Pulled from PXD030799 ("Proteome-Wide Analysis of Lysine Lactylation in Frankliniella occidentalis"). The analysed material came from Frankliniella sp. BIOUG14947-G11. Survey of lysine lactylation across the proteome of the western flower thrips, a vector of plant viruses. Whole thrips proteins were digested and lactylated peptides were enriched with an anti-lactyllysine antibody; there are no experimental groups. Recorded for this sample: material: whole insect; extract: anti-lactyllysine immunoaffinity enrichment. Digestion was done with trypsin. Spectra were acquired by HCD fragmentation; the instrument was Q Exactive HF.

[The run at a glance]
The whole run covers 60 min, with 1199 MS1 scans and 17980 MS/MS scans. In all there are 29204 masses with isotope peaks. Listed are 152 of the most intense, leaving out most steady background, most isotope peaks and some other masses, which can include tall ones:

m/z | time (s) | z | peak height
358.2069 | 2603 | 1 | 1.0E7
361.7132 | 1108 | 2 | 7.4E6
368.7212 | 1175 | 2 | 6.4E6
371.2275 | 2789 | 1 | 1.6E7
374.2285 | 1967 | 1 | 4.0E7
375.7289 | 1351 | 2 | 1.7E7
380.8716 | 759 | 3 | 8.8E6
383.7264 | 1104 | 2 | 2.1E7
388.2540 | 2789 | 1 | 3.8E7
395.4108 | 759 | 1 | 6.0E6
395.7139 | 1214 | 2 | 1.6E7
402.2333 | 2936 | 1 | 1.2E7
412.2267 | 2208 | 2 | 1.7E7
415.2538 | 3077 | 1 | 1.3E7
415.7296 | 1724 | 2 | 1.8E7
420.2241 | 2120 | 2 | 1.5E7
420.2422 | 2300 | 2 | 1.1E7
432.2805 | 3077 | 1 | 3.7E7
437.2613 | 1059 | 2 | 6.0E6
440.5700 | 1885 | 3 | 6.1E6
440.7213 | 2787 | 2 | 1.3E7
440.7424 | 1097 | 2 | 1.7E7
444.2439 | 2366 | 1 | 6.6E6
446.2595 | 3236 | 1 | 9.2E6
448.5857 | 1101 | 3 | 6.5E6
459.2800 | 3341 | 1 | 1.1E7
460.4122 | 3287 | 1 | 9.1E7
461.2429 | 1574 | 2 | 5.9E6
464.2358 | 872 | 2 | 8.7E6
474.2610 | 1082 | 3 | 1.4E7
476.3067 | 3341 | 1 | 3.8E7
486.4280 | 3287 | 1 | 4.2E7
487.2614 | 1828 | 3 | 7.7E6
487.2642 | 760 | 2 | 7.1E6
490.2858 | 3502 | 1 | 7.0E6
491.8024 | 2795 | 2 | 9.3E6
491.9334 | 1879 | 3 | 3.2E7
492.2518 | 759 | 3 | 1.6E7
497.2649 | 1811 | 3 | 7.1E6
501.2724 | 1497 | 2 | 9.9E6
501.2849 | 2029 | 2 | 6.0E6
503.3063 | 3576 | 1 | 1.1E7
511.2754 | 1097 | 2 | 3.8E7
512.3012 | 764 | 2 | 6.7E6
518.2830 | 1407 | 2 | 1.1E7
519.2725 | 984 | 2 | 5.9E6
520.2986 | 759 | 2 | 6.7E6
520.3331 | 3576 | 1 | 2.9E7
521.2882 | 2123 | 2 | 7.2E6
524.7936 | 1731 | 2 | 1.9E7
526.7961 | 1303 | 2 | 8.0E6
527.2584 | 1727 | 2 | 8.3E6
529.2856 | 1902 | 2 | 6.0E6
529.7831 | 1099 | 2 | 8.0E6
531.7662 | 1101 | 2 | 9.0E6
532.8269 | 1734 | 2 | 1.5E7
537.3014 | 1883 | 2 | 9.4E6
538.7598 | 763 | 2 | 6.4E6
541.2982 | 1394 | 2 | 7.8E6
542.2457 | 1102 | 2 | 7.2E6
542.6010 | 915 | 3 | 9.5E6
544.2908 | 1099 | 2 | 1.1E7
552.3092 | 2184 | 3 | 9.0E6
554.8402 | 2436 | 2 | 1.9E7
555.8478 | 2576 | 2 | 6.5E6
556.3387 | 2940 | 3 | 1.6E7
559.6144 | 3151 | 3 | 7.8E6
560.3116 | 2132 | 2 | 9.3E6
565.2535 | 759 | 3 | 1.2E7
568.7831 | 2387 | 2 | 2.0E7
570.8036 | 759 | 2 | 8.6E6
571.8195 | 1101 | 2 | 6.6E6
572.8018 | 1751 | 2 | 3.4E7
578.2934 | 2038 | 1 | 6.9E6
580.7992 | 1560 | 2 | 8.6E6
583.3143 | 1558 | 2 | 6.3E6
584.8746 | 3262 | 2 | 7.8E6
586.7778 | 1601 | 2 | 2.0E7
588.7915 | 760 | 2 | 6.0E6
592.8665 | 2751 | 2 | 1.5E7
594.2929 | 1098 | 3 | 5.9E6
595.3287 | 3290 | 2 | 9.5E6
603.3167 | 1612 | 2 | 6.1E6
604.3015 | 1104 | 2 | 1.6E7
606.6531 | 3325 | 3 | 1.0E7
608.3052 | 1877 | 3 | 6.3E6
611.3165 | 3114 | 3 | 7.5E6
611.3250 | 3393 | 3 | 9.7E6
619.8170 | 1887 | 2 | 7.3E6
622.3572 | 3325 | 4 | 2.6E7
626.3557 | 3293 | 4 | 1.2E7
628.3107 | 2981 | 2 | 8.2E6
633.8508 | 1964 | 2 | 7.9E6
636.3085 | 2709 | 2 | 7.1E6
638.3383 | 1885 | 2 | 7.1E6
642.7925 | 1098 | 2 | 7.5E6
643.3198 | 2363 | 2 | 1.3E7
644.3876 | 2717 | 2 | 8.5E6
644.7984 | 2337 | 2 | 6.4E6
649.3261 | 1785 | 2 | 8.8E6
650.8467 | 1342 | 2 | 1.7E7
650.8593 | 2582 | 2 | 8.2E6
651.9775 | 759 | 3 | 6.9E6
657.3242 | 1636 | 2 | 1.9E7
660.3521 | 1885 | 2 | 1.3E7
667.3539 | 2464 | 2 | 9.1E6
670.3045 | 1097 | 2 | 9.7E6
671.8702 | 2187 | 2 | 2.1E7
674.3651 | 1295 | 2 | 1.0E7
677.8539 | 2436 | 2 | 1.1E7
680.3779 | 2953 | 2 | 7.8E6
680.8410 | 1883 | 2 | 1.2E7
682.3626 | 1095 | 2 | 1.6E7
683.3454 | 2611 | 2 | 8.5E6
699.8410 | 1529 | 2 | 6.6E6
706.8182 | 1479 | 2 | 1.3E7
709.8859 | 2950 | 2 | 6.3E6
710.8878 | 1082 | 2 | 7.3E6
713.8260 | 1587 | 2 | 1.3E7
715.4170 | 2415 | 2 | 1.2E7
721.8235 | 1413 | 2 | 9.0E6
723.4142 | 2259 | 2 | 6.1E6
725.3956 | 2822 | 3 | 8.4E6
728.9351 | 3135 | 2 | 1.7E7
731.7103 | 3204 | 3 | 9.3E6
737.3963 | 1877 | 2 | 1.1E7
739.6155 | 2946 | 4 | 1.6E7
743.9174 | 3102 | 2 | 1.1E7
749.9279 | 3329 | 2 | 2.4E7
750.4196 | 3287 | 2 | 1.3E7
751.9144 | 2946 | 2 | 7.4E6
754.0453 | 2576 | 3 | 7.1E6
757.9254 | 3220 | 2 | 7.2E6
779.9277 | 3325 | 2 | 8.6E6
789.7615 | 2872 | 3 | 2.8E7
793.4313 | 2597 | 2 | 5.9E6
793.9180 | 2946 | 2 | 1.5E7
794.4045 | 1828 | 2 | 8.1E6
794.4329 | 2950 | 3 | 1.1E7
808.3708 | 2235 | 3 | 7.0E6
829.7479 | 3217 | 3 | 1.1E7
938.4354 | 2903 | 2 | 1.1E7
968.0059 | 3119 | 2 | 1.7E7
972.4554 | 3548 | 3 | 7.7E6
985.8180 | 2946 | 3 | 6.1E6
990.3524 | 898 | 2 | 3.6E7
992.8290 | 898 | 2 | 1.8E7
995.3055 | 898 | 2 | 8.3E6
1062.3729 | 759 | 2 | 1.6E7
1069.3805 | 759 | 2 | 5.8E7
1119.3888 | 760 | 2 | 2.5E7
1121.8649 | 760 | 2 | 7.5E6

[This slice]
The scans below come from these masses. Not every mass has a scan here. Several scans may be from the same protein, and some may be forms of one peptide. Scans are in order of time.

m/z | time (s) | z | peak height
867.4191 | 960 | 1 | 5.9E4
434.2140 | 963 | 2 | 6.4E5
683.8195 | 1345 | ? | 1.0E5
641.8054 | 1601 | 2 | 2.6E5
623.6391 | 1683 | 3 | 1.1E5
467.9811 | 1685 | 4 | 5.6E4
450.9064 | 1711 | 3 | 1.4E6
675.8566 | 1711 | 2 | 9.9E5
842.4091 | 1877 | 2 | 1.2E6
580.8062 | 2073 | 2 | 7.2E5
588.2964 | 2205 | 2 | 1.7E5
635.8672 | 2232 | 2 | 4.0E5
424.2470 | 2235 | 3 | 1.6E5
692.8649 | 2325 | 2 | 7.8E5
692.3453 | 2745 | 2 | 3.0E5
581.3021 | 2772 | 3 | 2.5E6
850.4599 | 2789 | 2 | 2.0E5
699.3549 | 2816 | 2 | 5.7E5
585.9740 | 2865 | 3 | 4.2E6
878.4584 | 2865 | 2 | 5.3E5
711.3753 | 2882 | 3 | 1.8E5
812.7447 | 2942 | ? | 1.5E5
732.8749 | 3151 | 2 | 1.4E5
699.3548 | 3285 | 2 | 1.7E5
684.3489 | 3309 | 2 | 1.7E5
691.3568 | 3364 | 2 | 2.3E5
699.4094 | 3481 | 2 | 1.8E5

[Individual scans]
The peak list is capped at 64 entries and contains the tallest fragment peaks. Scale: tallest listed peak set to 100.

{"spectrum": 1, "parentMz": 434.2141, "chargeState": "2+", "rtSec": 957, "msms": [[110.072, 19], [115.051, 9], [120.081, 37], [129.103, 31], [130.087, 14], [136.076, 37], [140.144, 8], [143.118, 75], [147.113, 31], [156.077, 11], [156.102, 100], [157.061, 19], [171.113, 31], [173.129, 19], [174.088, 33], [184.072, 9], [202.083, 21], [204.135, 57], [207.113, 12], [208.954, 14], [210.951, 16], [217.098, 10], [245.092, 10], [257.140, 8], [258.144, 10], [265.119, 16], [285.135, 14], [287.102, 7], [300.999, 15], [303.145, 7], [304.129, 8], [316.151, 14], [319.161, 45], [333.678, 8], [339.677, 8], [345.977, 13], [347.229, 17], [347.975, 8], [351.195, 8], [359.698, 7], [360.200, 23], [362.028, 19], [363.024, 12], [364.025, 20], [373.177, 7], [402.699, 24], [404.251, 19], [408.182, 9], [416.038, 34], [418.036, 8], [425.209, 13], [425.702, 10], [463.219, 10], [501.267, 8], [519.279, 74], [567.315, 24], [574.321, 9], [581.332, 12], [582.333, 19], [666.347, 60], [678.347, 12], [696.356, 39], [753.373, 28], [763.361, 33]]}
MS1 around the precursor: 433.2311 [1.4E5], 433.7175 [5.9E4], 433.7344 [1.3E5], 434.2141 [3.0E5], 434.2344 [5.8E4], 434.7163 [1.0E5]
Peptide call: NSFK(+72.02)DGK 0.90
Protein: Citrate synthase (LOC113204726, A0A6J1S3K9, Frankliniella occidentalis)
Peak identities: 147.11 -> y(1) +K | 204.14 -> y(2) +G | 319.16 -> y(3) +D | 519.28 -> y(4) +K(+72.02) | 666.35 -> y(5) +F | 333.68 -> y(5)^2 | 753.37 -> y(6) +S | 202.08 -> b(2) +NS | 129.10 -> y(1)-H2O | 130.09 -> y(1)-NH3 | 501.27 -> y(4)-H2O | 184.07 -> b(2)-H2O | 174.09 -> a(2) | 425.21 -> precursor-H2O^2 | 425.70 -> precursor-NH3^2 | 463.22 -> internal-FK(+72.02)D | 120.08 -> imm. F

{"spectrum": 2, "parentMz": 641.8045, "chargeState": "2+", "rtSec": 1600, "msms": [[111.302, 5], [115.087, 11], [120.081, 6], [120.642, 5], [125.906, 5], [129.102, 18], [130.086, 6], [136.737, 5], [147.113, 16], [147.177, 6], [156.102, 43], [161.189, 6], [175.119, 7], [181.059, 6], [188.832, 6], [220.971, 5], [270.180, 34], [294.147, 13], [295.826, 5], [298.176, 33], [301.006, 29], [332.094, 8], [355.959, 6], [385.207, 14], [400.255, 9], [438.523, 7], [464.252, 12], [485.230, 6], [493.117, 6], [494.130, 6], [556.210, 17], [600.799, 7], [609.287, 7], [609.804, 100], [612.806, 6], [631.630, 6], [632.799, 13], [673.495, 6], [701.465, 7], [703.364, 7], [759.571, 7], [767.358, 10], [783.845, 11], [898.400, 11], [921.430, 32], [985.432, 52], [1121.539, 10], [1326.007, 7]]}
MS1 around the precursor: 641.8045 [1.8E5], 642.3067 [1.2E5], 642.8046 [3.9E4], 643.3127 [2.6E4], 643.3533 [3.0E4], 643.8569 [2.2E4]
Peptide call: PK(+72.02)SMSTDGLM(+15.99)K 0.90
Protein: Citrate synthase (LOC113204726, A0A6J1S3K9, Frankliniella occidentalis)
Peak identities: 147.11 -> y(1) +K | 294.15 -> y(2) +M(+15.99) | 464.25 -> y(4) +GL | 767.36 -> y(7) +STD | 898.40 -> y(8) +M | 985.43 -> y(9) +S | 298.18 -> b(2) +PK(+72.02) | 385.21 -> b(3) +S | 129.10 -> y(1)-H2O | 130.09 -> y(1)-NH3 | 400.26 -> y(4)-CH4SO | 703.36 -> y(7)-CH4SO | 921.43 -> y(9)-CH4SO | 270.18 -> a(2) | 609.80 -> precursor-CH4SO^2 | 632.80 -> precursor-H2O^2

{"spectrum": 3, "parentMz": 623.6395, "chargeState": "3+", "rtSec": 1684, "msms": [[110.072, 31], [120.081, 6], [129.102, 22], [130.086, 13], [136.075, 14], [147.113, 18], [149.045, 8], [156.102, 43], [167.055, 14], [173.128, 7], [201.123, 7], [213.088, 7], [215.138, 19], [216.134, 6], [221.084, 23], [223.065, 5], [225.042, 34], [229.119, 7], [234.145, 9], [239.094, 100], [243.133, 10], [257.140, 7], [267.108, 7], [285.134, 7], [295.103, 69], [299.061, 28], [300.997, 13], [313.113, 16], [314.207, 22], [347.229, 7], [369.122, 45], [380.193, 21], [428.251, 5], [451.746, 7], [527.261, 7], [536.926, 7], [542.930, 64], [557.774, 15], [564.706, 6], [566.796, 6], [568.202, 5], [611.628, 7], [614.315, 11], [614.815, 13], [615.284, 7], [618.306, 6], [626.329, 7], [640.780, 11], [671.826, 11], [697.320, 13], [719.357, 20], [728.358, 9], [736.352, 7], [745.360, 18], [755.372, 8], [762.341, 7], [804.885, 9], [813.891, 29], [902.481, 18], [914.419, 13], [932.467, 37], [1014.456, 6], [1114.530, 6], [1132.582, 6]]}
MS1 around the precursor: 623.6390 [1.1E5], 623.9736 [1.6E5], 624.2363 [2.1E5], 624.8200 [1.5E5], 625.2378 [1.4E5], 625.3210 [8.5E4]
Peptide call: LEHFVEK(+72.02)GEDHELSK 0.90
Protein: Alpha-mannosidase (LOC113202060, A0A6J1RU65, Frankliniella occidentalis)
Peak identities: 147.11 -> y(1) +K | 234.15 -> y(2) +S | 347.23 -> y(3) +L | 728.36 -> y(6) +DHE | 914.42 -> y(8) +GE | 1114.53 -> y(9) +K(+72.02) | 557.77 -> y(9)^2 | 671.83 -> y(11)^2 +VE | 745.36 -> y(12)^2 +F | 813.89 -> y(13)^2 +H | 542.93 -> y(13)^3 | 243.13 -> b(2) +LE | 380.19 -> b(3) +H | 527.26 -> b(4) +F | 626.33 -> b(5) +V | 755.37 -> b(6) +E | 697.32 -> b(11)^2 | 129.10 -> y(1)-H2O | 130.09 -> y(1)-NH3 | 216.13 -> y(2)-H2O | 736.35 -> y(12)-H2O^2 | 804.89 -> y(13)-H2O^2 | 215.14 -> a(2) | 110.07 -> imm. H | 120.08 -> imm. F

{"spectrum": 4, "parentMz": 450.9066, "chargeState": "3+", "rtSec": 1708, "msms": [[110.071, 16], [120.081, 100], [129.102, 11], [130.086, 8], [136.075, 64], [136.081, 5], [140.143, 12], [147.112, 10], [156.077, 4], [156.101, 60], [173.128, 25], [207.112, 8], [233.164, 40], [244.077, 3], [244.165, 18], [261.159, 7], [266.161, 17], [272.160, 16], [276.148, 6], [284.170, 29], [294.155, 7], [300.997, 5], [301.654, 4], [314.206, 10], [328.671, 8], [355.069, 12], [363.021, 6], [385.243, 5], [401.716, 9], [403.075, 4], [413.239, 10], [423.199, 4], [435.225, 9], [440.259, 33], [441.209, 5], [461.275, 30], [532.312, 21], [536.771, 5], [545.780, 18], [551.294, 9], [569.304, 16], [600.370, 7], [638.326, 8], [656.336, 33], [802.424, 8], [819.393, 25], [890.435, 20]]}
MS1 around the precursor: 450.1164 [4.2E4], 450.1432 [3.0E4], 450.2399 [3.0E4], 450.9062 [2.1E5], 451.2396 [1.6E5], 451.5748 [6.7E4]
Peptide call: FLK(+72.02)AYSEGVHK 0.90
Protein: Citrate synthase (LOC113204726, A0A6J1S3K9, Frankliniella occidentalis)
Peak identities: 147.11 -> y(1) +K | 284.17 -> y(2) +H | 440.26 -> y(4) +GV | 569.30 -> y(5) +E | 656.34 -> y(6) +S | 328.67 -> y(6)^2 | 819.39 -> y(7) +Y | 890.44 -> y(8) +A | 545.78 -> y(9)^2 +K(+72.02) | 261.16 -> b(2) +FL | 461.28 -> b(3) +K(+72.02) | 532.31 -> b(4) +A | 129.10 -> y(1)-H2O | 130.09 -> y(1)-NH3 | 266.16 -> y(2)-H2O | 551.29 -> y(5)-H2O | 276.15 -> y(5)-H2O^2 | 638.33 -> y(6)-H2O | 536.77 -> y(9)-H2O^2 | 233.16 -> a(2) | 244.17 -> internal-K(+72.02)A-CO | 272.16 -> internal-K(+72.02)A | 294.16 -> internal-GVH | 314.21 -> internal-LK(+72.02) | 385.24 -> internal-LK(+72.02)A | 423.20 -> internal-EGVH | 435.23 -> internal-K(+72.02)AY | 110.07 -> imm. H | 120.08 -> imm. F | 136.08 -> imm. Y

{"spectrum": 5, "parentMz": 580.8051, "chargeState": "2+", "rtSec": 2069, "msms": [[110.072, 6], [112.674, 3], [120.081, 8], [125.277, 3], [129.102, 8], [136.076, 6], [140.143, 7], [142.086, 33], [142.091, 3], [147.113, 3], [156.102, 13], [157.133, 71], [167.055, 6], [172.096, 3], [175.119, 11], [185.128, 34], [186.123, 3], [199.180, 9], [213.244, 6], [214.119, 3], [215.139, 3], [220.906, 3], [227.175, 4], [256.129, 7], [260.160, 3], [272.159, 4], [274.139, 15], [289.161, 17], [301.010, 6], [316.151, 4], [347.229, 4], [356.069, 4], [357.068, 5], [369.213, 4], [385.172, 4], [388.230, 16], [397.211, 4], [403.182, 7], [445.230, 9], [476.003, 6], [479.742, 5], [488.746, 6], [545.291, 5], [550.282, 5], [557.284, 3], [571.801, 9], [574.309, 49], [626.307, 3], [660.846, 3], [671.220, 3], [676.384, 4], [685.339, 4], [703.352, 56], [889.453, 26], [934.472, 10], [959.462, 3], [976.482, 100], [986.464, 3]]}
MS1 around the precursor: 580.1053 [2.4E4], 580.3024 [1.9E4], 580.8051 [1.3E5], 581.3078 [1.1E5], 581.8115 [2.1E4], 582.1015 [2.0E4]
Peptide call: ALSK(+58.01)EWVNR 0.75; or none of these 0.25
Protein: Citrate synthase (LOC113204726, A0A6J1S3K9, Frankliniella occidentalis), if the peptide is right
Peak identities: 175.12 -> y(1) +R | 289.16 -> y(2) +N | 388.23 -> y(3) +V | 574.31 -> y(4) +W | 703.35 -> y(5) +E | 889.45 -> y(6) +K(+58.01) | 445.23 -> y(6)^2 | 976.48 -> y(7) +S | 488.75 -> y(7)^2 | 545.29 -> y(8)^2 +L | 185.13 -> b(2) +AL | 272.16 -> b(3) +S | 557.28 -> y(4)-NH3 | 685.34 -> y(5)-H2O | 959.46 -> y(7)-NH3 | 479.74 -> y(7)-H2O^2 | 157.13 -> a(2) | 571.80 -> precursor-H2O^2 | 186.12 -> internal-VN-CO | 214.12 -> internal-VN | 256.13 -> internal-SK(+58.01)-H2O | 274.14 -> internal-SK(+58.01) | 316.15 -> internal-K(+58.01)E | 385.17 -> internal-SK(+58.01)E-H2O | 403.18 -> internal-SK(+58.01)E

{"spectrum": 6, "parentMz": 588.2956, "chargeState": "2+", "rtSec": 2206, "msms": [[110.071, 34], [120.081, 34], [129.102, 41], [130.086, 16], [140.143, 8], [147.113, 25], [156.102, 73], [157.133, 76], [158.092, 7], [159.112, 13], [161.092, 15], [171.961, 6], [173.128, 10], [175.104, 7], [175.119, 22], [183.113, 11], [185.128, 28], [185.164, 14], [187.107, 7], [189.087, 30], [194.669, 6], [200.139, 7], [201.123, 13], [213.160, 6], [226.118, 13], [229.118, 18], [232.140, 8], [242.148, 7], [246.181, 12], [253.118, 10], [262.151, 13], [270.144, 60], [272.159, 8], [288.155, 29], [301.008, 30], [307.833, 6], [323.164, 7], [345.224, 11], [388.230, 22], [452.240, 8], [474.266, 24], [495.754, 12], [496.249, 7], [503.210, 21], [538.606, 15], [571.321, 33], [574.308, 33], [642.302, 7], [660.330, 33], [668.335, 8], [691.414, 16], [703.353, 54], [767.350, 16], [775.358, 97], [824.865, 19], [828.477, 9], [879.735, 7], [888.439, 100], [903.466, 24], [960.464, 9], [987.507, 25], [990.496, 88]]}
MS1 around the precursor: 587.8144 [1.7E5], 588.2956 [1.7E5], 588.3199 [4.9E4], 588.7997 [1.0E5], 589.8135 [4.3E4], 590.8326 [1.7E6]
Peptide call: TSVLDADEGIR 0.90
Protein: Citrate synthase (LOC113204726, A0A6J1S3K9, Frankliniella occidentalis)
Peak identities: 175.12 -> y(1) +R | 345.22 -> y(3) +GI | 474.27 -> y(4) +E | 660.33 -> y(6) +AD | 775.36 -> y(7) +D | 888.44 -> y(8) +L | 987.51 -> y(9) +V | 189.09 -> b(2) +TS | 288.16 -> b(3) +V | 158.09 -> y(1)-NH3 | 270.14 -> b(3)-H2O | 161.09 -> a(2)

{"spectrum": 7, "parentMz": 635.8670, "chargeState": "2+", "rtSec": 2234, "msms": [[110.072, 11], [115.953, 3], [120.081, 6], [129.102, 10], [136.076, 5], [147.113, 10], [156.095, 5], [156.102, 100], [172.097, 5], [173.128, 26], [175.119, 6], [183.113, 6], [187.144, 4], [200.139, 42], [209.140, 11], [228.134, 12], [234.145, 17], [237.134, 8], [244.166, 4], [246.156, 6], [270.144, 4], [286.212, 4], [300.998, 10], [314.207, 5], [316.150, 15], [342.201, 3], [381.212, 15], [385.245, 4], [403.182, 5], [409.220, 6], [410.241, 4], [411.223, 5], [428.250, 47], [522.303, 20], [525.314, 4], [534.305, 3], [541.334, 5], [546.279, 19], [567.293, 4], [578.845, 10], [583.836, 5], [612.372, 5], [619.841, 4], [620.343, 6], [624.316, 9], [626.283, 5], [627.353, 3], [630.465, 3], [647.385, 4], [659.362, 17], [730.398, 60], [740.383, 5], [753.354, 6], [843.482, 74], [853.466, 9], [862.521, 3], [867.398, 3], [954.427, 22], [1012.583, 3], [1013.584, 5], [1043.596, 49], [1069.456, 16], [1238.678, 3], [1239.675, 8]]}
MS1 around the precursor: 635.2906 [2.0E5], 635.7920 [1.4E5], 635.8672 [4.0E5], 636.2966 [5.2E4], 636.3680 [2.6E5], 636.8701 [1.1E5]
Peptide call: NLK(+72.02)IALHYAR 0.90
Protein: ATP synthase subunit g, mitochondrial-like (LOC113203678, A0A6J1RZB5, Frankliniella occidentalis)
Peak identities: 175.12 -> y(1) +R | 246.16 -> y(2) +A | 409.22 -> y(3) +Y | 546.28 -> y(4) +H | 659.36 -> y(5) +L | 730.40 -> y(6) +A | 843.48 -> y(7) +I | 1043.60 -> y(8) +K(+72.02) | 522.30 -> y(8)^2 | 578.85 -> y(9)^2 +L | 228.13 -> b(2) +NL | 428.25 -> b(3) +K(+72.02) | 541.33 -> b(4) +I | 612.37 -> b(5) +A | 862.52 -> b(7) +LH | 410.24 -> b(3)-H2O | 411.22 -> b(3)-NH3 | 200.14 -> a(2) | 627.35 -> precursor-NH3^2 | 286.21 -> internal-LK(+72.02)-CO | 314.21 -> internal-LK(+72.02) | 385.25 -> internal-K(+72.02)IA | 110.07 -> imm. H | 136.08 -> imm. Y

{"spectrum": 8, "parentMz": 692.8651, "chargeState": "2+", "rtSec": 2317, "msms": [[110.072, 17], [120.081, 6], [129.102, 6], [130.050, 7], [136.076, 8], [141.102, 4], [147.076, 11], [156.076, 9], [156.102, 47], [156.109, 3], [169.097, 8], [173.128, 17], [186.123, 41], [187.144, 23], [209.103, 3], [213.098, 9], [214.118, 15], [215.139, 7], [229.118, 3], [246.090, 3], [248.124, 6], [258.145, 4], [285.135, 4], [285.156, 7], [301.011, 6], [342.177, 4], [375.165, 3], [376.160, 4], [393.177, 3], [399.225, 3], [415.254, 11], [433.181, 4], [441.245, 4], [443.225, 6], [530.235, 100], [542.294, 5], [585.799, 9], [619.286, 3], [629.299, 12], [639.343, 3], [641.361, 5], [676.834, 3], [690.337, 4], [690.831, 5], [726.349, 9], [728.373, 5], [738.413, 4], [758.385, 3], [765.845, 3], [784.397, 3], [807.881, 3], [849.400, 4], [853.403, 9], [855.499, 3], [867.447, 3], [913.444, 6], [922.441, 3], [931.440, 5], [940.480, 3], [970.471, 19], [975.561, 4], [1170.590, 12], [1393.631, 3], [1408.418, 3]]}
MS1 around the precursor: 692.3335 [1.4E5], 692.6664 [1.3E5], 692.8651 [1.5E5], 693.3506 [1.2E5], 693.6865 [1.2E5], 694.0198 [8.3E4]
Peptide call: TLK(+72.02)GGQVVPGYGH 0.90
Protein: Citrate synthase (LOC113204726, A0A6J1S3K9, Frankliniella occidentalis)
Peak identities: 156.08 -> y(1) +H | 213.10 -> y(2) +G | 376.16 -> y(3) +Y | 433.18 -> y(4) +G | 530.24 -> y(5) +P | 629.30 -> y(6) +V | 728.37 -> y(7) +V | 913.44 -> y(9) +GQ | 970.47 -> y(10) +G | 1170.59 -> y(11) +K(+72.02) | 585.80 -> y(11)^2 | 215.14 -> b(2) +TL | 415.25 -> b(3) +K(+72.02) | 855.50 -> b(8) | 639.34 -> b(6)-H2O | 738.41 -> b(7)-H2O | 187.14 -> a(2) | 258.15 -> internal-K(+72.02)G | 285.16 -> internal-GQV | 342.18 -> internal-GGQV | 375.17 -> internal-PGYG | 443.23 -> internal-K(+72.02)GGQ | 110.07 -> imm. H | 136.08 -> imm. Y

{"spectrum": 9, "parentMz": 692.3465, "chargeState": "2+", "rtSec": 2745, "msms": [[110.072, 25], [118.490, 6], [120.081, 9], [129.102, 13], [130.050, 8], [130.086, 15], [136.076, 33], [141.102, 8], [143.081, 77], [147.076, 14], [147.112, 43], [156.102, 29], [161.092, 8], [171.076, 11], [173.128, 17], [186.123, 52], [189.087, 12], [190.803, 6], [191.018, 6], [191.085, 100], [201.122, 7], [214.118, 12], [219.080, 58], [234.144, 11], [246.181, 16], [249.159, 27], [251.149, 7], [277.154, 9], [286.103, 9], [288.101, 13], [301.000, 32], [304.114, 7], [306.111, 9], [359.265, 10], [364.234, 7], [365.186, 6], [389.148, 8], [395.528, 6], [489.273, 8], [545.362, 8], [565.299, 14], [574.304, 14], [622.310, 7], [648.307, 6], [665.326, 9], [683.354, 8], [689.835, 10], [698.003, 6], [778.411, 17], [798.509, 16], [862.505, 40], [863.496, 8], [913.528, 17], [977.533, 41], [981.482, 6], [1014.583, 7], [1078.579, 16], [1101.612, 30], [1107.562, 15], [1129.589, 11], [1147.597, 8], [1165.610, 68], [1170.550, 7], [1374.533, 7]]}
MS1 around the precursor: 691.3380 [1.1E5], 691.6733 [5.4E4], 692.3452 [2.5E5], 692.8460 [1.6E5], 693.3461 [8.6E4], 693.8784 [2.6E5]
Peptide call: SMSTDGLM(+15.99)K(+58.01)LVK 0.75; or none of these 0.25
Protein: Citrate synthase (LOC113204726, A0A6J1S3K9, Frankliniella occidentalis), if the peptide is right
Peak identities: 147.11 -> y(1) +K | 246.18 -> y(2) +V | 359.27 -> y(3) +L | 545.36 -> y(4) +K(+58.01) | 862.51 -> y(7) +GLM(+15.99) | 977.53 -> y(8) +D | 489.27 -> y(8)^2 | 1078.58 -> y(9) +T | 1165.61 -> y(10) +S | 219.08 -> b(2) +SM | 306.11 -> b(3) +S | 129.10 -> y(1)-H2O | 130.09 -> y(1)-NH3 | 798.51 -> y(7)-CH4SO | 913.53 -> y(8)-CH4SO | 1014.58 -> y(9)-CH4SO | 1101.61 -> y(10)-CH4SO | 1147.60 -> y(10)-H2O | 574.30 -> y(10)-H2O^2 | 288.10 -> b(3)-H2O | 389.15 -> b(4)-H2O | 191.09 -> a(2) | 161.09 -> internal-ST-CO | 171.08 -> internal-ST-H2O | 189.09 -> internal-ST | 286.10 -> internal-STD-H2O | 304.11 -> internal-STD

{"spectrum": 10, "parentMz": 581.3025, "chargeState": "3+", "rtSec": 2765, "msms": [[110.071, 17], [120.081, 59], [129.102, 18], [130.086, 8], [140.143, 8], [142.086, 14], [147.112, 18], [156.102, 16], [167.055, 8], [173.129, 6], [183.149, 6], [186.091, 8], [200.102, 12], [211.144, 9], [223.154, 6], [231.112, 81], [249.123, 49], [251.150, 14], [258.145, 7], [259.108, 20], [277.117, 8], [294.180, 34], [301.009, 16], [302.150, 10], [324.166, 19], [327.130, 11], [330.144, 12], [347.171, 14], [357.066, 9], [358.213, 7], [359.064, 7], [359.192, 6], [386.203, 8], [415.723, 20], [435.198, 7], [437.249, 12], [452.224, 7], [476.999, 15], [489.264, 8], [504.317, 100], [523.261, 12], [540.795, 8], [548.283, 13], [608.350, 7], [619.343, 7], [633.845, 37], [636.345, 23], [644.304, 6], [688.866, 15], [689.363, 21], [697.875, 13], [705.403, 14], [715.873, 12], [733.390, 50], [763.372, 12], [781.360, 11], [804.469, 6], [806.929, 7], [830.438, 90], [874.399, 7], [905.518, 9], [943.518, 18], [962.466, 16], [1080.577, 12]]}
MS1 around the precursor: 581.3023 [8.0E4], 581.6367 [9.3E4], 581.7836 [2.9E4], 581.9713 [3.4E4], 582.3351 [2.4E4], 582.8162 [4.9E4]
Peptide call: EFAQK(+58.01)HLPNDPLFK 0.75; or none of these 0.25
Protein: Citrate synthase (LOC113204726, A0A6J1S3K9, Frankliniella occidentalis), if the peptide is right
Peak identities: 147.11 -> y(1) +K | 294.18 -> y(2) +F | 504.32 -> y(4) +PL | 619.34 -> y(5) +D | 733.39 -> y(6) +N | 830.44 -> y(7) +P | 415.72 -> y(7)^2 | 943.52 -> y(8) +L | 1080.58 -> y(9) +H | 540.80 -> y(9)^2 | 633.85 -> y(10)^2 +K(+58.01) | 697.88 -> y(11)^2 +Q | 489.26 -> y(12)^3 +A | 806.93 -> y(13)^2 +F | 277.12 -> b(2) +EF | 129.10 -> y(1)-H2O | 130.09 -> y(1)-NH3 | 688.87 -> y(11)-H2O^2 | 689.36 -> y(11)-NH3^2 | 259.11 -> b(2)-H2O | 330.14 -> b(3)-H2O | 644.30 -> b(5)-H2O | 781.36 -> b(6)-H2O | 249.12 -> a(2) | 183.15 -> internal-LP-CO | 200.10 -> internal-AQ | 211.14 -> internal-LP | 223.15 -> internal-HL-CO | 251.15 -> internal-HL | 324.17 -> internal-K(+58.01)H | 327.13 -> internal-PND | 347.17 -> internal-FAQ | 358.21 -> internal-PLF | 386.20 -> internal-AQK(+58.01) | 437.25 -> internal-K(+58.01)HL | 452.22 -> internal-QK(+58.01)H | 523.26 -> internal-AQK(+58.01)H | 110.07 -> imm. H | 120.08 -> imm. F

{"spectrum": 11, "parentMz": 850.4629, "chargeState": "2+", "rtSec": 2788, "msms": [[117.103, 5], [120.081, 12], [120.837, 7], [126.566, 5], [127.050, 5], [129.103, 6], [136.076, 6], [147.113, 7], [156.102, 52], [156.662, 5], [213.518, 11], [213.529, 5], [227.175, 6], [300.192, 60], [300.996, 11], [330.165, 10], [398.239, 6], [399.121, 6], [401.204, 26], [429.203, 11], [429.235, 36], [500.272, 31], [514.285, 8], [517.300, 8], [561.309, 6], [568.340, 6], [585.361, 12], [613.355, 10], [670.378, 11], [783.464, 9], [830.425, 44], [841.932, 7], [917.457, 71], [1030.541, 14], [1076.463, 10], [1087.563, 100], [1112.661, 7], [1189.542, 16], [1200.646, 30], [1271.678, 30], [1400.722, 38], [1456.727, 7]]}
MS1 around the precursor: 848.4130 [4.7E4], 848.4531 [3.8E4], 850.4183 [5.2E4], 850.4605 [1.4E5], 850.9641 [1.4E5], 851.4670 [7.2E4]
Peptide call: VK(+72.02)EALGLSPTDEQLK 0.90
Protein: Citrate synthase (LOC113204726, A0A6J1S3K9, Frankliniella occidentalis)
Peak identities: 147.11 -> y(1) +K | 517.30 -> y(4) +EQL | 830.43 -> y(7) +PTD | 917.46 -> y(8) +S | 1030.54 -> y(9) +L | 1087.56 -> y(10) +G | 1200.65 -> y(11) +L | 1271.68 -> y(12) +A | 1400.72 -> y(13) +E | 300.19 -> b(2) +VK(+72.02) | 429.24 -> b(3) +E | 500.27 -> b(4) +A | 613.36 -> b(5) +L | 670.38 -> b(6) +G | 783.46 -> b(7) +L | 129.10 -> y(1)-H2O | 585.36 -> a(5) | 330.17 -> internal-K(+72.02)E | 401.20 -> internal-K(+72.02)EA | 514.29 -> internal-K(+72.02)EAL

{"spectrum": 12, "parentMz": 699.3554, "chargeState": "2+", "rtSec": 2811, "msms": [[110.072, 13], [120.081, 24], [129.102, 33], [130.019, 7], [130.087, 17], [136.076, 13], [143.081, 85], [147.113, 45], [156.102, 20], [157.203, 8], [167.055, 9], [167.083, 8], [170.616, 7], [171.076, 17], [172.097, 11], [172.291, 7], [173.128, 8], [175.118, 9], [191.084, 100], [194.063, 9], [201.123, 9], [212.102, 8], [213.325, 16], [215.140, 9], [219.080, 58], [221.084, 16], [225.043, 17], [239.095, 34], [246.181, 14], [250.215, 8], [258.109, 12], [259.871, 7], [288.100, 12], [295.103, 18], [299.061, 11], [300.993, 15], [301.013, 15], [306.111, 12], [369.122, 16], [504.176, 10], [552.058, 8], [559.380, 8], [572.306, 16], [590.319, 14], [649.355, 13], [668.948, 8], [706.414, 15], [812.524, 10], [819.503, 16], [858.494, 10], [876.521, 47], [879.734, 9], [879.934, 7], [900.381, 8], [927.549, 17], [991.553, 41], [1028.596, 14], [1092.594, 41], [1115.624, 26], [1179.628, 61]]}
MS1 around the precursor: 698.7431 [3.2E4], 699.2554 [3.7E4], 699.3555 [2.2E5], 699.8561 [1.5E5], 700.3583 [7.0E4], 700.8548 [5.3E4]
Peptide call: SMSTDGLM(+15.99)K(+72.02)LVK 0.85; or none of these 0.15
Protein: Citrate synthase (LOC113204726, A0A6J1S3K9, Frankliniella occidentalis)
Peak identities: 147.11 -> y(1) +K | 246.18 -> y(2) +V | 559.38 -> y(4) +K(+72.02)L | 706.41 -> y(5) +M(+15.99) | 819.50 -> y(6) +L | 876.52 -> y(7) +G | 991.55 -> y(8) +D | 1092.59 -> y(9) +T | 1179.63 -> y(10) +S | 590.32 -> y(10)^2 | 219.08 -> b(2) +SM | 306.11 -> b(3) +S | 129.10 -> y(1)-H2O | 130.09 -> y(1)-NH3 | 812.52 -> y(7)-CH4SO | 927.55 -> y(8)-CH4SO | 1028.60 -> y(9)-CH4SO | 1115.62 -> y(10)-CH4SO | 288.10 -> b(3)-H2O | 504.18 -> b(5)-H2O | 191.08 -> a(2)

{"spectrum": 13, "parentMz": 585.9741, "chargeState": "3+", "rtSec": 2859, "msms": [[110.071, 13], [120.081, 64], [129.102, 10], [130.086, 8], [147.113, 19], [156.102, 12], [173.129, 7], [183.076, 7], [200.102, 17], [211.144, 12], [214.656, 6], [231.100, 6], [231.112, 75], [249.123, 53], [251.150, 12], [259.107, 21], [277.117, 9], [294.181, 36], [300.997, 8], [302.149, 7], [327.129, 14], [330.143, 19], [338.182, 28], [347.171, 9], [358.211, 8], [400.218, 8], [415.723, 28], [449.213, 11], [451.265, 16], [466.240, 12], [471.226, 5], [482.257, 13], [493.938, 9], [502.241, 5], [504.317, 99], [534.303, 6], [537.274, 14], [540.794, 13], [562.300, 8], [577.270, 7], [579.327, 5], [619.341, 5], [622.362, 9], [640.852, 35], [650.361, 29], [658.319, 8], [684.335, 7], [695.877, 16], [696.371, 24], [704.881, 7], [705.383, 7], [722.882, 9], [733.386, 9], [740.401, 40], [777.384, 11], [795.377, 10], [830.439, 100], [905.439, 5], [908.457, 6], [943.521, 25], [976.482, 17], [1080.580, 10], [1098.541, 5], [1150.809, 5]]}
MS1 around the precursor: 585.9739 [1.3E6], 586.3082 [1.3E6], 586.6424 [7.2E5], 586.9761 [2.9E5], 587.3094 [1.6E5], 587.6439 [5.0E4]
Peptide call: EFAQK(+72.02)HLPNDPLFK 0.90
Protein: Citrate synthase (LOC113204726, A0A6J1S3K9, Frankliniella occidentalis)
Peak identities: 147.11 -> y(1) +K | 294.18 -> y(2) +F | 504.32 -> y(4) +PL | 619.34 -> y(5) +D | 733.39 -> y(6) +N | 830.44 -> y(7) +P | 415.72 -> y(7)^2 | 943.52 -> y(8) +L | 1080.58 -> y(9) +H | 540.79 -> y(9)^2 | 640.85 -> y(10)^2 +K(+72.02) | 704.88 -> y(11)^2 +Q | 740.40 -> y(12)^2 +A | 493.94 -> y(12)^3 | 277.12 -> b(2) +EF | 129.10 -> y(1)-H2O | 130.09 -> y(1)-NH3 | 695.88 -> y(11)-H2O^2 | 696.37 -> y(11)-NH3^2 | 259.11 -> b(2)-H2O | 330.14 -> b(3)-H2O | 658.32 -> b(5)-H2O | 795.38 -> b(6)-H2O | 908.46 -> b(7)-H2O | 249.12 -> a(2) | 200.10 -> internal-AQ | 211.14 -> internal-LP | 251.15 -> internal-HL | 327.13 -> internal-PND | 338.18 -> internal-K(+72.02)H | 347.17 -> internal-FAQ | 358.21 -> internal-PLF | 400.22 -> internal-AQK(+72.02) | 451.27 -> internal-K(+72.02)HL | 466.24 -> internal-QK(+72.02)H | 537.27 -> internal-AQK(+72.02)H | 579.33 -> internal-QK(+72.02)HL | 684.34 -> internal-PNDPLF | 110.07 -> imm. H | 120.08 -> imm. F | 705.38 -> y(11)^2 M+1

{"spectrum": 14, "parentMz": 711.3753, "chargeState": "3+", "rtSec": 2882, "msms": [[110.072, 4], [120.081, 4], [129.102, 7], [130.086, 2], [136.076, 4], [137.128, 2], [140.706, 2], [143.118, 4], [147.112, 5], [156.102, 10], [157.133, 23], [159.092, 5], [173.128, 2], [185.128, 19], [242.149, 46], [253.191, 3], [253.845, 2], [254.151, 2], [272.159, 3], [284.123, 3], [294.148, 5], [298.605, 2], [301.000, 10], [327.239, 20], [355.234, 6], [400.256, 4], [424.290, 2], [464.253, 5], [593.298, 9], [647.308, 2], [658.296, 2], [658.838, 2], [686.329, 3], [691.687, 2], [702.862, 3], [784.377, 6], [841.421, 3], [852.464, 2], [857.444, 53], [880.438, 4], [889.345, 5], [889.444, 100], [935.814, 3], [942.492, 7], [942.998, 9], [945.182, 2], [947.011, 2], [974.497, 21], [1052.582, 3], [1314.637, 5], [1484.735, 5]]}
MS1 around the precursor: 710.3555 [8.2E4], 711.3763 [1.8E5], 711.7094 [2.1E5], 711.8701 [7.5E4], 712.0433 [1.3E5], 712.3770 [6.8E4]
Peptide call: ALGLPLERPK(+72.02)SMSTDGLM(+15.99)K 0.35; or none of these 0.65
Protein: Citrate synthase (LOC113204726, A0A6J1S3K9, Frankliniella occidentalis), if the peptide is right
Peak identities: 147.11 -> y(1) +K | 294.15 -> y(2) +M(+15.99) | 464.25 -> y(4) +GL | 784.38 -> y(13)^2 | 889.44 -> y(15)^2 +PL | 974.50 -> y(17)^2 +GL | 185.13 -> b(2) +AL | 242.15 -> b(3) +G | 355.23 -> b(4) +L | 129.10 -> y(1)-H2O | 130.09 -> y(1)-NH3 | 400.26 -> y(4)-CH4SO | 857.44 -> y(15)-CH4SO^2 | 880.44 -> y(15)-H2O^2 | 942.49 -> y(17)-CH4SO^2 | 157.13 -> a(2) | 327.24 -> a(4) | 943.00 -> y(17)-CH4SO^2 M+1

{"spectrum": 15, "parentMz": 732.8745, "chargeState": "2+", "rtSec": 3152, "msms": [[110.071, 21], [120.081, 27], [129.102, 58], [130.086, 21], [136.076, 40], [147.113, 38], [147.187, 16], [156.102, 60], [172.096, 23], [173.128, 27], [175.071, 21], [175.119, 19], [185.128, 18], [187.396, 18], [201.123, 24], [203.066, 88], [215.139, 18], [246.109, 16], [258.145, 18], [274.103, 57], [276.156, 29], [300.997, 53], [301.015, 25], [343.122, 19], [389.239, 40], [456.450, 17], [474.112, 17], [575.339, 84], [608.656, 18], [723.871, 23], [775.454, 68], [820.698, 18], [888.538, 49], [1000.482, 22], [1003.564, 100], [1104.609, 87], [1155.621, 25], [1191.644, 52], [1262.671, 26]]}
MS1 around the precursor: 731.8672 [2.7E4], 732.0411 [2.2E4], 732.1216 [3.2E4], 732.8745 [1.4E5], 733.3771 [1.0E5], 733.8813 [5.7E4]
Peptide call: SDASTDLK(+72.02)SVLEK 0.90
Protein: Citrate synthase (LOC113204726, A0A6J1S3K9, Frankliniella occidentalis)
Peak identities: 147.11 -> y(1) +K | 276.16 -> y(2) +E | 389.24 -> y(3) +L | 575.34 -> y(5) +SV | 775.45 -> y(6) +K(+72.02) | 888.54 -> y(7) +L | 1003.56 -> y(8) +D | 1104.61 -> y(9) +T | 1191.64 -> y(10) +S | 1262.67 -> y(11) +A | 203.07 -> b(2) +SD | 274.10 -> b(3) +A | 129.10 -> y(1)-H2O | 130.09 -> y(1)-NH3 | 258.15 -> y(2)-H2O | 343.12 -> b(4)-H2O | 175.07 -> a(2) | 246.11 -> a(3) | 723.87 -> precursor-H2O^2

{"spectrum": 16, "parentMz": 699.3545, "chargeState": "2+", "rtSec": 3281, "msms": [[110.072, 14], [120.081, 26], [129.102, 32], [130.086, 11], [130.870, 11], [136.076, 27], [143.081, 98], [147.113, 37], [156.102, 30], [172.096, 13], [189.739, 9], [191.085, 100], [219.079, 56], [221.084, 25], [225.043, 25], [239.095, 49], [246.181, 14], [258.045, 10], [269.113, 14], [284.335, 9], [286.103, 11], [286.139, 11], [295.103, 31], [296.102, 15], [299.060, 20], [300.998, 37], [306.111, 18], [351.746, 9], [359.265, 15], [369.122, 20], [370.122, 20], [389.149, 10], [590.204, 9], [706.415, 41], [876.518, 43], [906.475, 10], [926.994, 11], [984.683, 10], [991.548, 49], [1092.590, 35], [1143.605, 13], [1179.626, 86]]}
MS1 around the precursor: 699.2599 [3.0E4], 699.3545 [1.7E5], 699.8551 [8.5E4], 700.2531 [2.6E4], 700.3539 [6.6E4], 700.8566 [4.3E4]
The same precursor as scan 12, but 8 min later. Shared peaks include that scan's b(3), y(1), y(2), y(5), y(7), y(8), y(9) and y(10).
Peptide call: SMSTDGLM(+15.99)K(+72.02)LVK 0.90
Protein: Citrate synthase (LOC113204726, A0A6J1S3K9, Frankliniella occidentalis)
Peak identities: 147.11 -> y(1) +K | 246.18 -> y(2) +V | 359.27 -> y(3) +L | 706.42 -> y(5) +M(+15.99)K(+72.02) | 876.52 -> y(7) +GL | 991.55 -> y(8) +D | 1092.59 -> y(9) +T | 1179.63 -> y(10) +S | 219.08 -> b(2) +SM | 306.11 -> b(3) +S | 129.10 -> y(1)-H2O | 130.09 -> y(1)-NH3 | 389.15 -> b(4)-H2O | 191.09 -> a(2) | 286.14 -> internal-DGL

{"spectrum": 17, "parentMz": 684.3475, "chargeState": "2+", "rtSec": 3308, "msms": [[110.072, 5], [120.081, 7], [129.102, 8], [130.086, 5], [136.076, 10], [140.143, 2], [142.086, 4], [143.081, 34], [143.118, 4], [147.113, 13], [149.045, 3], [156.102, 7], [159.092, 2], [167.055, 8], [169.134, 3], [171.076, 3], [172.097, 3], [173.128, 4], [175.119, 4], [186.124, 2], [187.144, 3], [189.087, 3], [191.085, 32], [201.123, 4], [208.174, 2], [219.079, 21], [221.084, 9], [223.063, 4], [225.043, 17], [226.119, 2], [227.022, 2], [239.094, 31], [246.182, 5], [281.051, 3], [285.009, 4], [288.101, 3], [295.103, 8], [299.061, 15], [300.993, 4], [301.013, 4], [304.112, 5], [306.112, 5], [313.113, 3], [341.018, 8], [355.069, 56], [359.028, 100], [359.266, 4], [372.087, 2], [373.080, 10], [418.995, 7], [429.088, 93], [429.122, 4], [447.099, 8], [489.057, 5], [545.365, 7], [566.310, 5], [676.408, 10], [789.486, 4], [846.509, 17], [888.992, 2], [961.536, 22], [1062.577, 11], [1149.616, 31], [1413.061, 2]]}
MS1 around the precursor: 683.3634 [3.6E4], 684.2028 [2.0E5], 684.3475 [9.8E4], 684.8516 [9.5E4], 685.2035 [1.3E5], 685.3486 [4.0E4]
Against scan 16, this peptide measures about 30.01 Da lighter. Shared peaks include scan 16's b(2), b(3), y(1), y(2) and y(3). Moved by the same mass: scan 16's y(5) to 676.41, y(7) to 846.51, y(8) to 961.54, y(9) to 1062.58, y(10) to 1149.62.
Peptide call: SMSTDGLMK(+58.01)LVK 0.75; or none of these 0.25
Protein: Citrate synthase (LOC113204726, A0A6J1S3K9, Frankliniella occidentalis), if the peptide is right
Peak identities: 147.11 -> y(1) +K | 246.18 -> y(2) +V | 359.27 -> y(3) +L | 545.37 -> y(4) +K(+58.01) | 676.41 -> y(5) +M | 789.49 -> y(6) +L | 846.51 -> y(7) +G | 961.54 -> y(8) +D | 1062.58 -> y(9) +T | 1149.62 -> y(10) +S | 219.08 -> b(2) +SM | 306.11 -> b(3) +S | 129.10 -> y(1)-H2O | 130.09 -> y(1)-NH3 | 566.31 -> y(10)-H2O^2 | 288.10 -> b(3)-H2O | 191.09 -> a(2) | 304.11 -> internal-STD

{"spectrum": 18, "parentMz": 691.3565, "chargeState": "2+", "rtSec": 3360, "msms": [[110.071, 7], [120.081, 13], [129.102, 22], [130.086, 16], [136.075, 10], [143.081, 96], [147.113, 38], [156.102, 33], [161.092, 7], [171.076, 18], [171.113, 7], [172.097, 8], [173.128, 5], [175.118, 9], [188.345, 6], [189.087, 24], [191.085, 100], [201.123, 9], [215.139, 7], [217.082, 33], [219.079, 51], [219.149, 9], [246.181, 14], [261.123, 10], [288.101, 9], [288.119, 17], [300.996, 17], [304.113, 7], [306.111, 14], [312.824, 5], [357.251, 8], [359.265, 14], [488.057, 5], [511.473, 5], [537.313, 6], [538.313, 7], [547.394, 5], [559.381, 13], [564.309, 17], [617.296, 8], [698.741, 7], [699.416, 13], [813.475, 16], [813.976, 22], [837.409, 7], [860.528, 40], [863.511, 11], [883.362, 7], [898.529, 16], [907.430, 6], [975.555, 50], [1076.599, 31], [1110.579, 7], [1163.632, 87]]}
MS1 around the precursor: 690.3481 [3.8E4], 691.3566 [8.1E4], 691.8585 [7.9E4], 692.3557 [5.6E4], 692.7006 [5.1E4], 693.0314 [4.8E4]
Compared with scan 16, the neutral mass is about 16.00 Da lighter. Recurring here: scan 16's b(2), b(3), y(1), y(2) and y(3). Shifted by that mass: scan 16's y(7) to 860.53, y(8) to 975.56, y(9) to 1076.60, y(10) to 1163.63.
Peptide call: SMSTDGLMK(+72.02)LVK 0.90
Protein: Citrate synthase (LOC113204726, A0A6J1S3K9, Frankliniella occidentalis)
Peak identities: 147.11 -> y(1) +K | 246.18 -> y(2) +V | 359.27 -> y(3) +L | 559.38 -> y(4) +K(+72.02) | 860.53 -> y(7) +GLM | 975.56 -> y(8) +D | 1076.60 -> y(9) +T | 1163.63 -> y(10) +S | 219.08 -> b(2) +SM | 306.11 -> b(3) +S | 129.10 -> y(1)-H2O | 130.09 -> y(1)-NH3 | 288.10 -> b(3)-H2O | 191.09 -> a(2) | 161.09 -> internal-ST-CO | 171.08 -> internal-ST-H2O | 171.11 -> internal-GL | 189.09 -> internal-ST | 217.08 -> internal-TD | 304.11 -> internal-STD

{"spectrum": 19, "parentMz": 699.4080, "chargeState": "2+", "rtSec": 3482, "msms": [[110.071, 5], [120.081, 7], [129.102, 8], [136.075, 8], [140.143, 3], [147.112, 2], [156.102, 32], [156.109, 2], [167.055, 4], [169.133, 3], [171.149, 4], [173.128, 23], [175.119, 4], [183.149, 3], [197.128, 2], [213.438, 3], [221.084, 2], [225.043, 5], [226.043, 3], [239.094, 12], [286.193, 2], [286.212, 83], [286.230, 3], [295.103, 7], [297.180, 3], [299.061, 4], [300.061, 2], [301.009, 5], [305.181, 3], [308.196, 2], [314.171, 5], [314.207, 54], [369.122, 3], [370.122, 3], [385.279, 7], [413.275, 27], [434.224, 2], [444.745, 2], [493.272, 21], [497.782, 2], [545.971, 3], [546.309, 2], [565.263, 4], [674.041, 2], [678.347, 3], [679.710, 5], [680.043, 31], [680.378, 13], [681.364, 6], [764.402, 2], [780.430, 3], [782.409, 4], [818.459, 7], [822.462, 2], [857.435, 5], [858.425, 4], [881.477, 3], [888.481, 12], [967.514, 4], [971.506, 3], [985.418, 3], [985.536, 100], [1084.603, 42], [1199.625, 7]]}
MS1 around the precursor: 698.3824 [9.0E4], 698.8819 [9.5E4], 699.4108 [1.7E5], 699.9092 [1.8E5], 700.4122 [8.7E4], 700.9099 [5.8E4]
Peptide call: K(+72.02)IVPPILMETGK 0.90
Protein: Citrate synthase (LOC113204726, A0A6J1S3K9, Frankliniella occidentalis)
Peak identities: 147.11 -> y(1) +K | 305.18 -> y(3) +TG | 434.22 -> y(4) +E | 565.26 -> y(5) +M | 678.35 -> y(6) +L | 888.48 -> y(8) +PI | 444.75 -> y(8)^2 | 985.54 -> y(9) +P | 493.27 -> y(9)^2 | 1084.60 -> y(10) +V | 314.21 -> b(2) +K(+72.02)I | 413.28 -> b(3) +V | 129.10 -> y(1)-H2O | 297.18 -> b(2)-NH3 | 173.13 -> a(1) | 286.21 -> a(2) | 385.28 -> a(3) | 169.13 -> internal-VP-CO | 197.13 -> internal-VP | 308.20 -> internal-PPI | 681.36 -> internal-PPILME

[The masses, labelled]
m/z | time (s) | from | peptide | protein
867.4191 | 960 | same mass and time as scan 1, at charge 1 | NSFK(+72.02)DGK | Citrate synthase (A0A6J1S3K9)
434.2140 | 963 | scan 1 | NSFK(+72.02)DGK | Citrate synthase (A0A6J1S3K9)
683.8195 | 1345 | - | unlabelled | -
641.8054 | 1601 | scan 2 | PK(+72.02)SMSTDGLM(+15.99)K | Citrate synthase (A0A6J1S3K9)
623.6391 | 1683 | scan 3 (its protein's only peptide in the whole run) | LEHFVEK(+72.02)GEDHELSK | Alpha-mannosidase (A0A6J1RU65) (rests on one peptide)
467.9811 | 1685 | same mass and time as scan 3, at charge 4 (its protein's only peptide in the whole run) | LEHFVEK(+72.02)GEDHELSK | Alpha-mannosidase (A0A6J1RU65) (rests on one peptide)
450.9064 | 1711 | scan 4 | FLK(+72.02)AYSEGVHK | Citrate synthase (A0A6J1S3K9)
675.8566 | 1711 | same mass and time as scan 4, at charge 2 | FLK(+72.02)AYSEGVHK | Citrate synthase (A0A6J1S3K9)
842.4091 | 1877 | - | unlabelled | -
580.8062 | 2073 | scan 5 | ALSK(+58.01)EWVNR (uncertain) | Citrate synthase (A0A6J1S3K9), if the peptide is right
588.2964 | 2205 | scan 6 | TSVLDADEGIR | Citrate synthase (A0A6J1S3K9)
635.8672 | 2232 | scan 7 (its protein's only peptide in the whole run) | NLK(+72.02)IALHYAR | ATP synthase subunit g, mitochondrial-like (A0A6J1RZB5) (rests on one peptide)
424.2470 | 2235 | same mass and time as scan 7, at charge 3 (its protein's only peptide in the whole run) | NLK(+72.02)IALHYAR | ATP synthase subunit g, mitochondrial-like (A0A6J1RZB5) (rests on one peptide)
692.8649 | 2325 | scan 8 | TLK(+72.02)GGQVVPGYGH | Citrate synthase (A0A6J1S3K9)
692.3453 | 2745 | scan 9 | SMSTDGLM(+15.99)K(+58.01)LVK (uncertain) | Citrate synthase (A0A6J1S3K9), if the peptide is right
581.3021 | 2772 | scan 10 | EFAQK(+58.01)HLPNDPLFK (uncertain) | Citrate synthase (A0A6J1S3K9), if the peptide is right
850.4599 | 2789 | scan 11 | VK(+72.02)EALGLSPTDEQLK | Citrate synthase (A0A6J1S3K9)
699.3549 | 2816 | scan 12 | SMSTDGLM(+15.99)K(+72.02)LVK | Citrate synthase (A0A6J1S3K9)
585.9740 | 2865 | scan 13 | EFAQK(+72.02)HLPNDPLFK | Citrate synthase (A0A6J1S3K9)
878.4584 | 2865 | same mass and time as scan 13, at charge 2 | EFAQK(+72.02)HLPNDPLFK | Citrate synthase (A0A6J1S3K9)
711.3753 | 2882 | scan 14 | ALGLPLERPK(+72.02)SMSTDGLM(+15.99)K (only a guess) | Citrate synthase (A0A6J1S3K9), if the peptide is right
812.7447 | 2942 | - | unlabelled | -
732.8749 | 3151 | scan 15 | SDASTDLK(+72.02)SVLEK | Citrate synthase (A0A6J1S3K9)
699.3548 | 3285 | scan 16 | SMSTDGLM(+15.99)K(+72.02)LVK | Citrate synthase (A0A6J1S3K9)
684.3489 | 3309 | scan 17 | SMSTDGLMK(+58.01)LVK (uncertain) | Citrate synthase (A0A6J1S3K9), if the peptide is right
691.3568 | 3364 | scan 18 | SMSTDGLMK(+72.02)LVK | Citrate synthase (A0A6J1S3K9)
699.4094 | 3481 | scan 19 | K(+72.02)IVPPILMETGK | Citrate synthase (A0A6J1S3K9)

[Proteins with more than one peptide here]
- Scans 1, 2, 4, 6, 8, 11, 12, 13, 15, 16, 18 and 19: 10 peptides of Citrate synthase (LOC113204726, A0A6J1S3K9, Frankliniella occidentalis). These scans cover residues 29-41, 84-94, 183-193, 221-227, 317-331, 337-349, 364-377, 384-395 and 451-464 of its 465 residues. Scans 5, 9, 10, 14 and 17 may belong here too.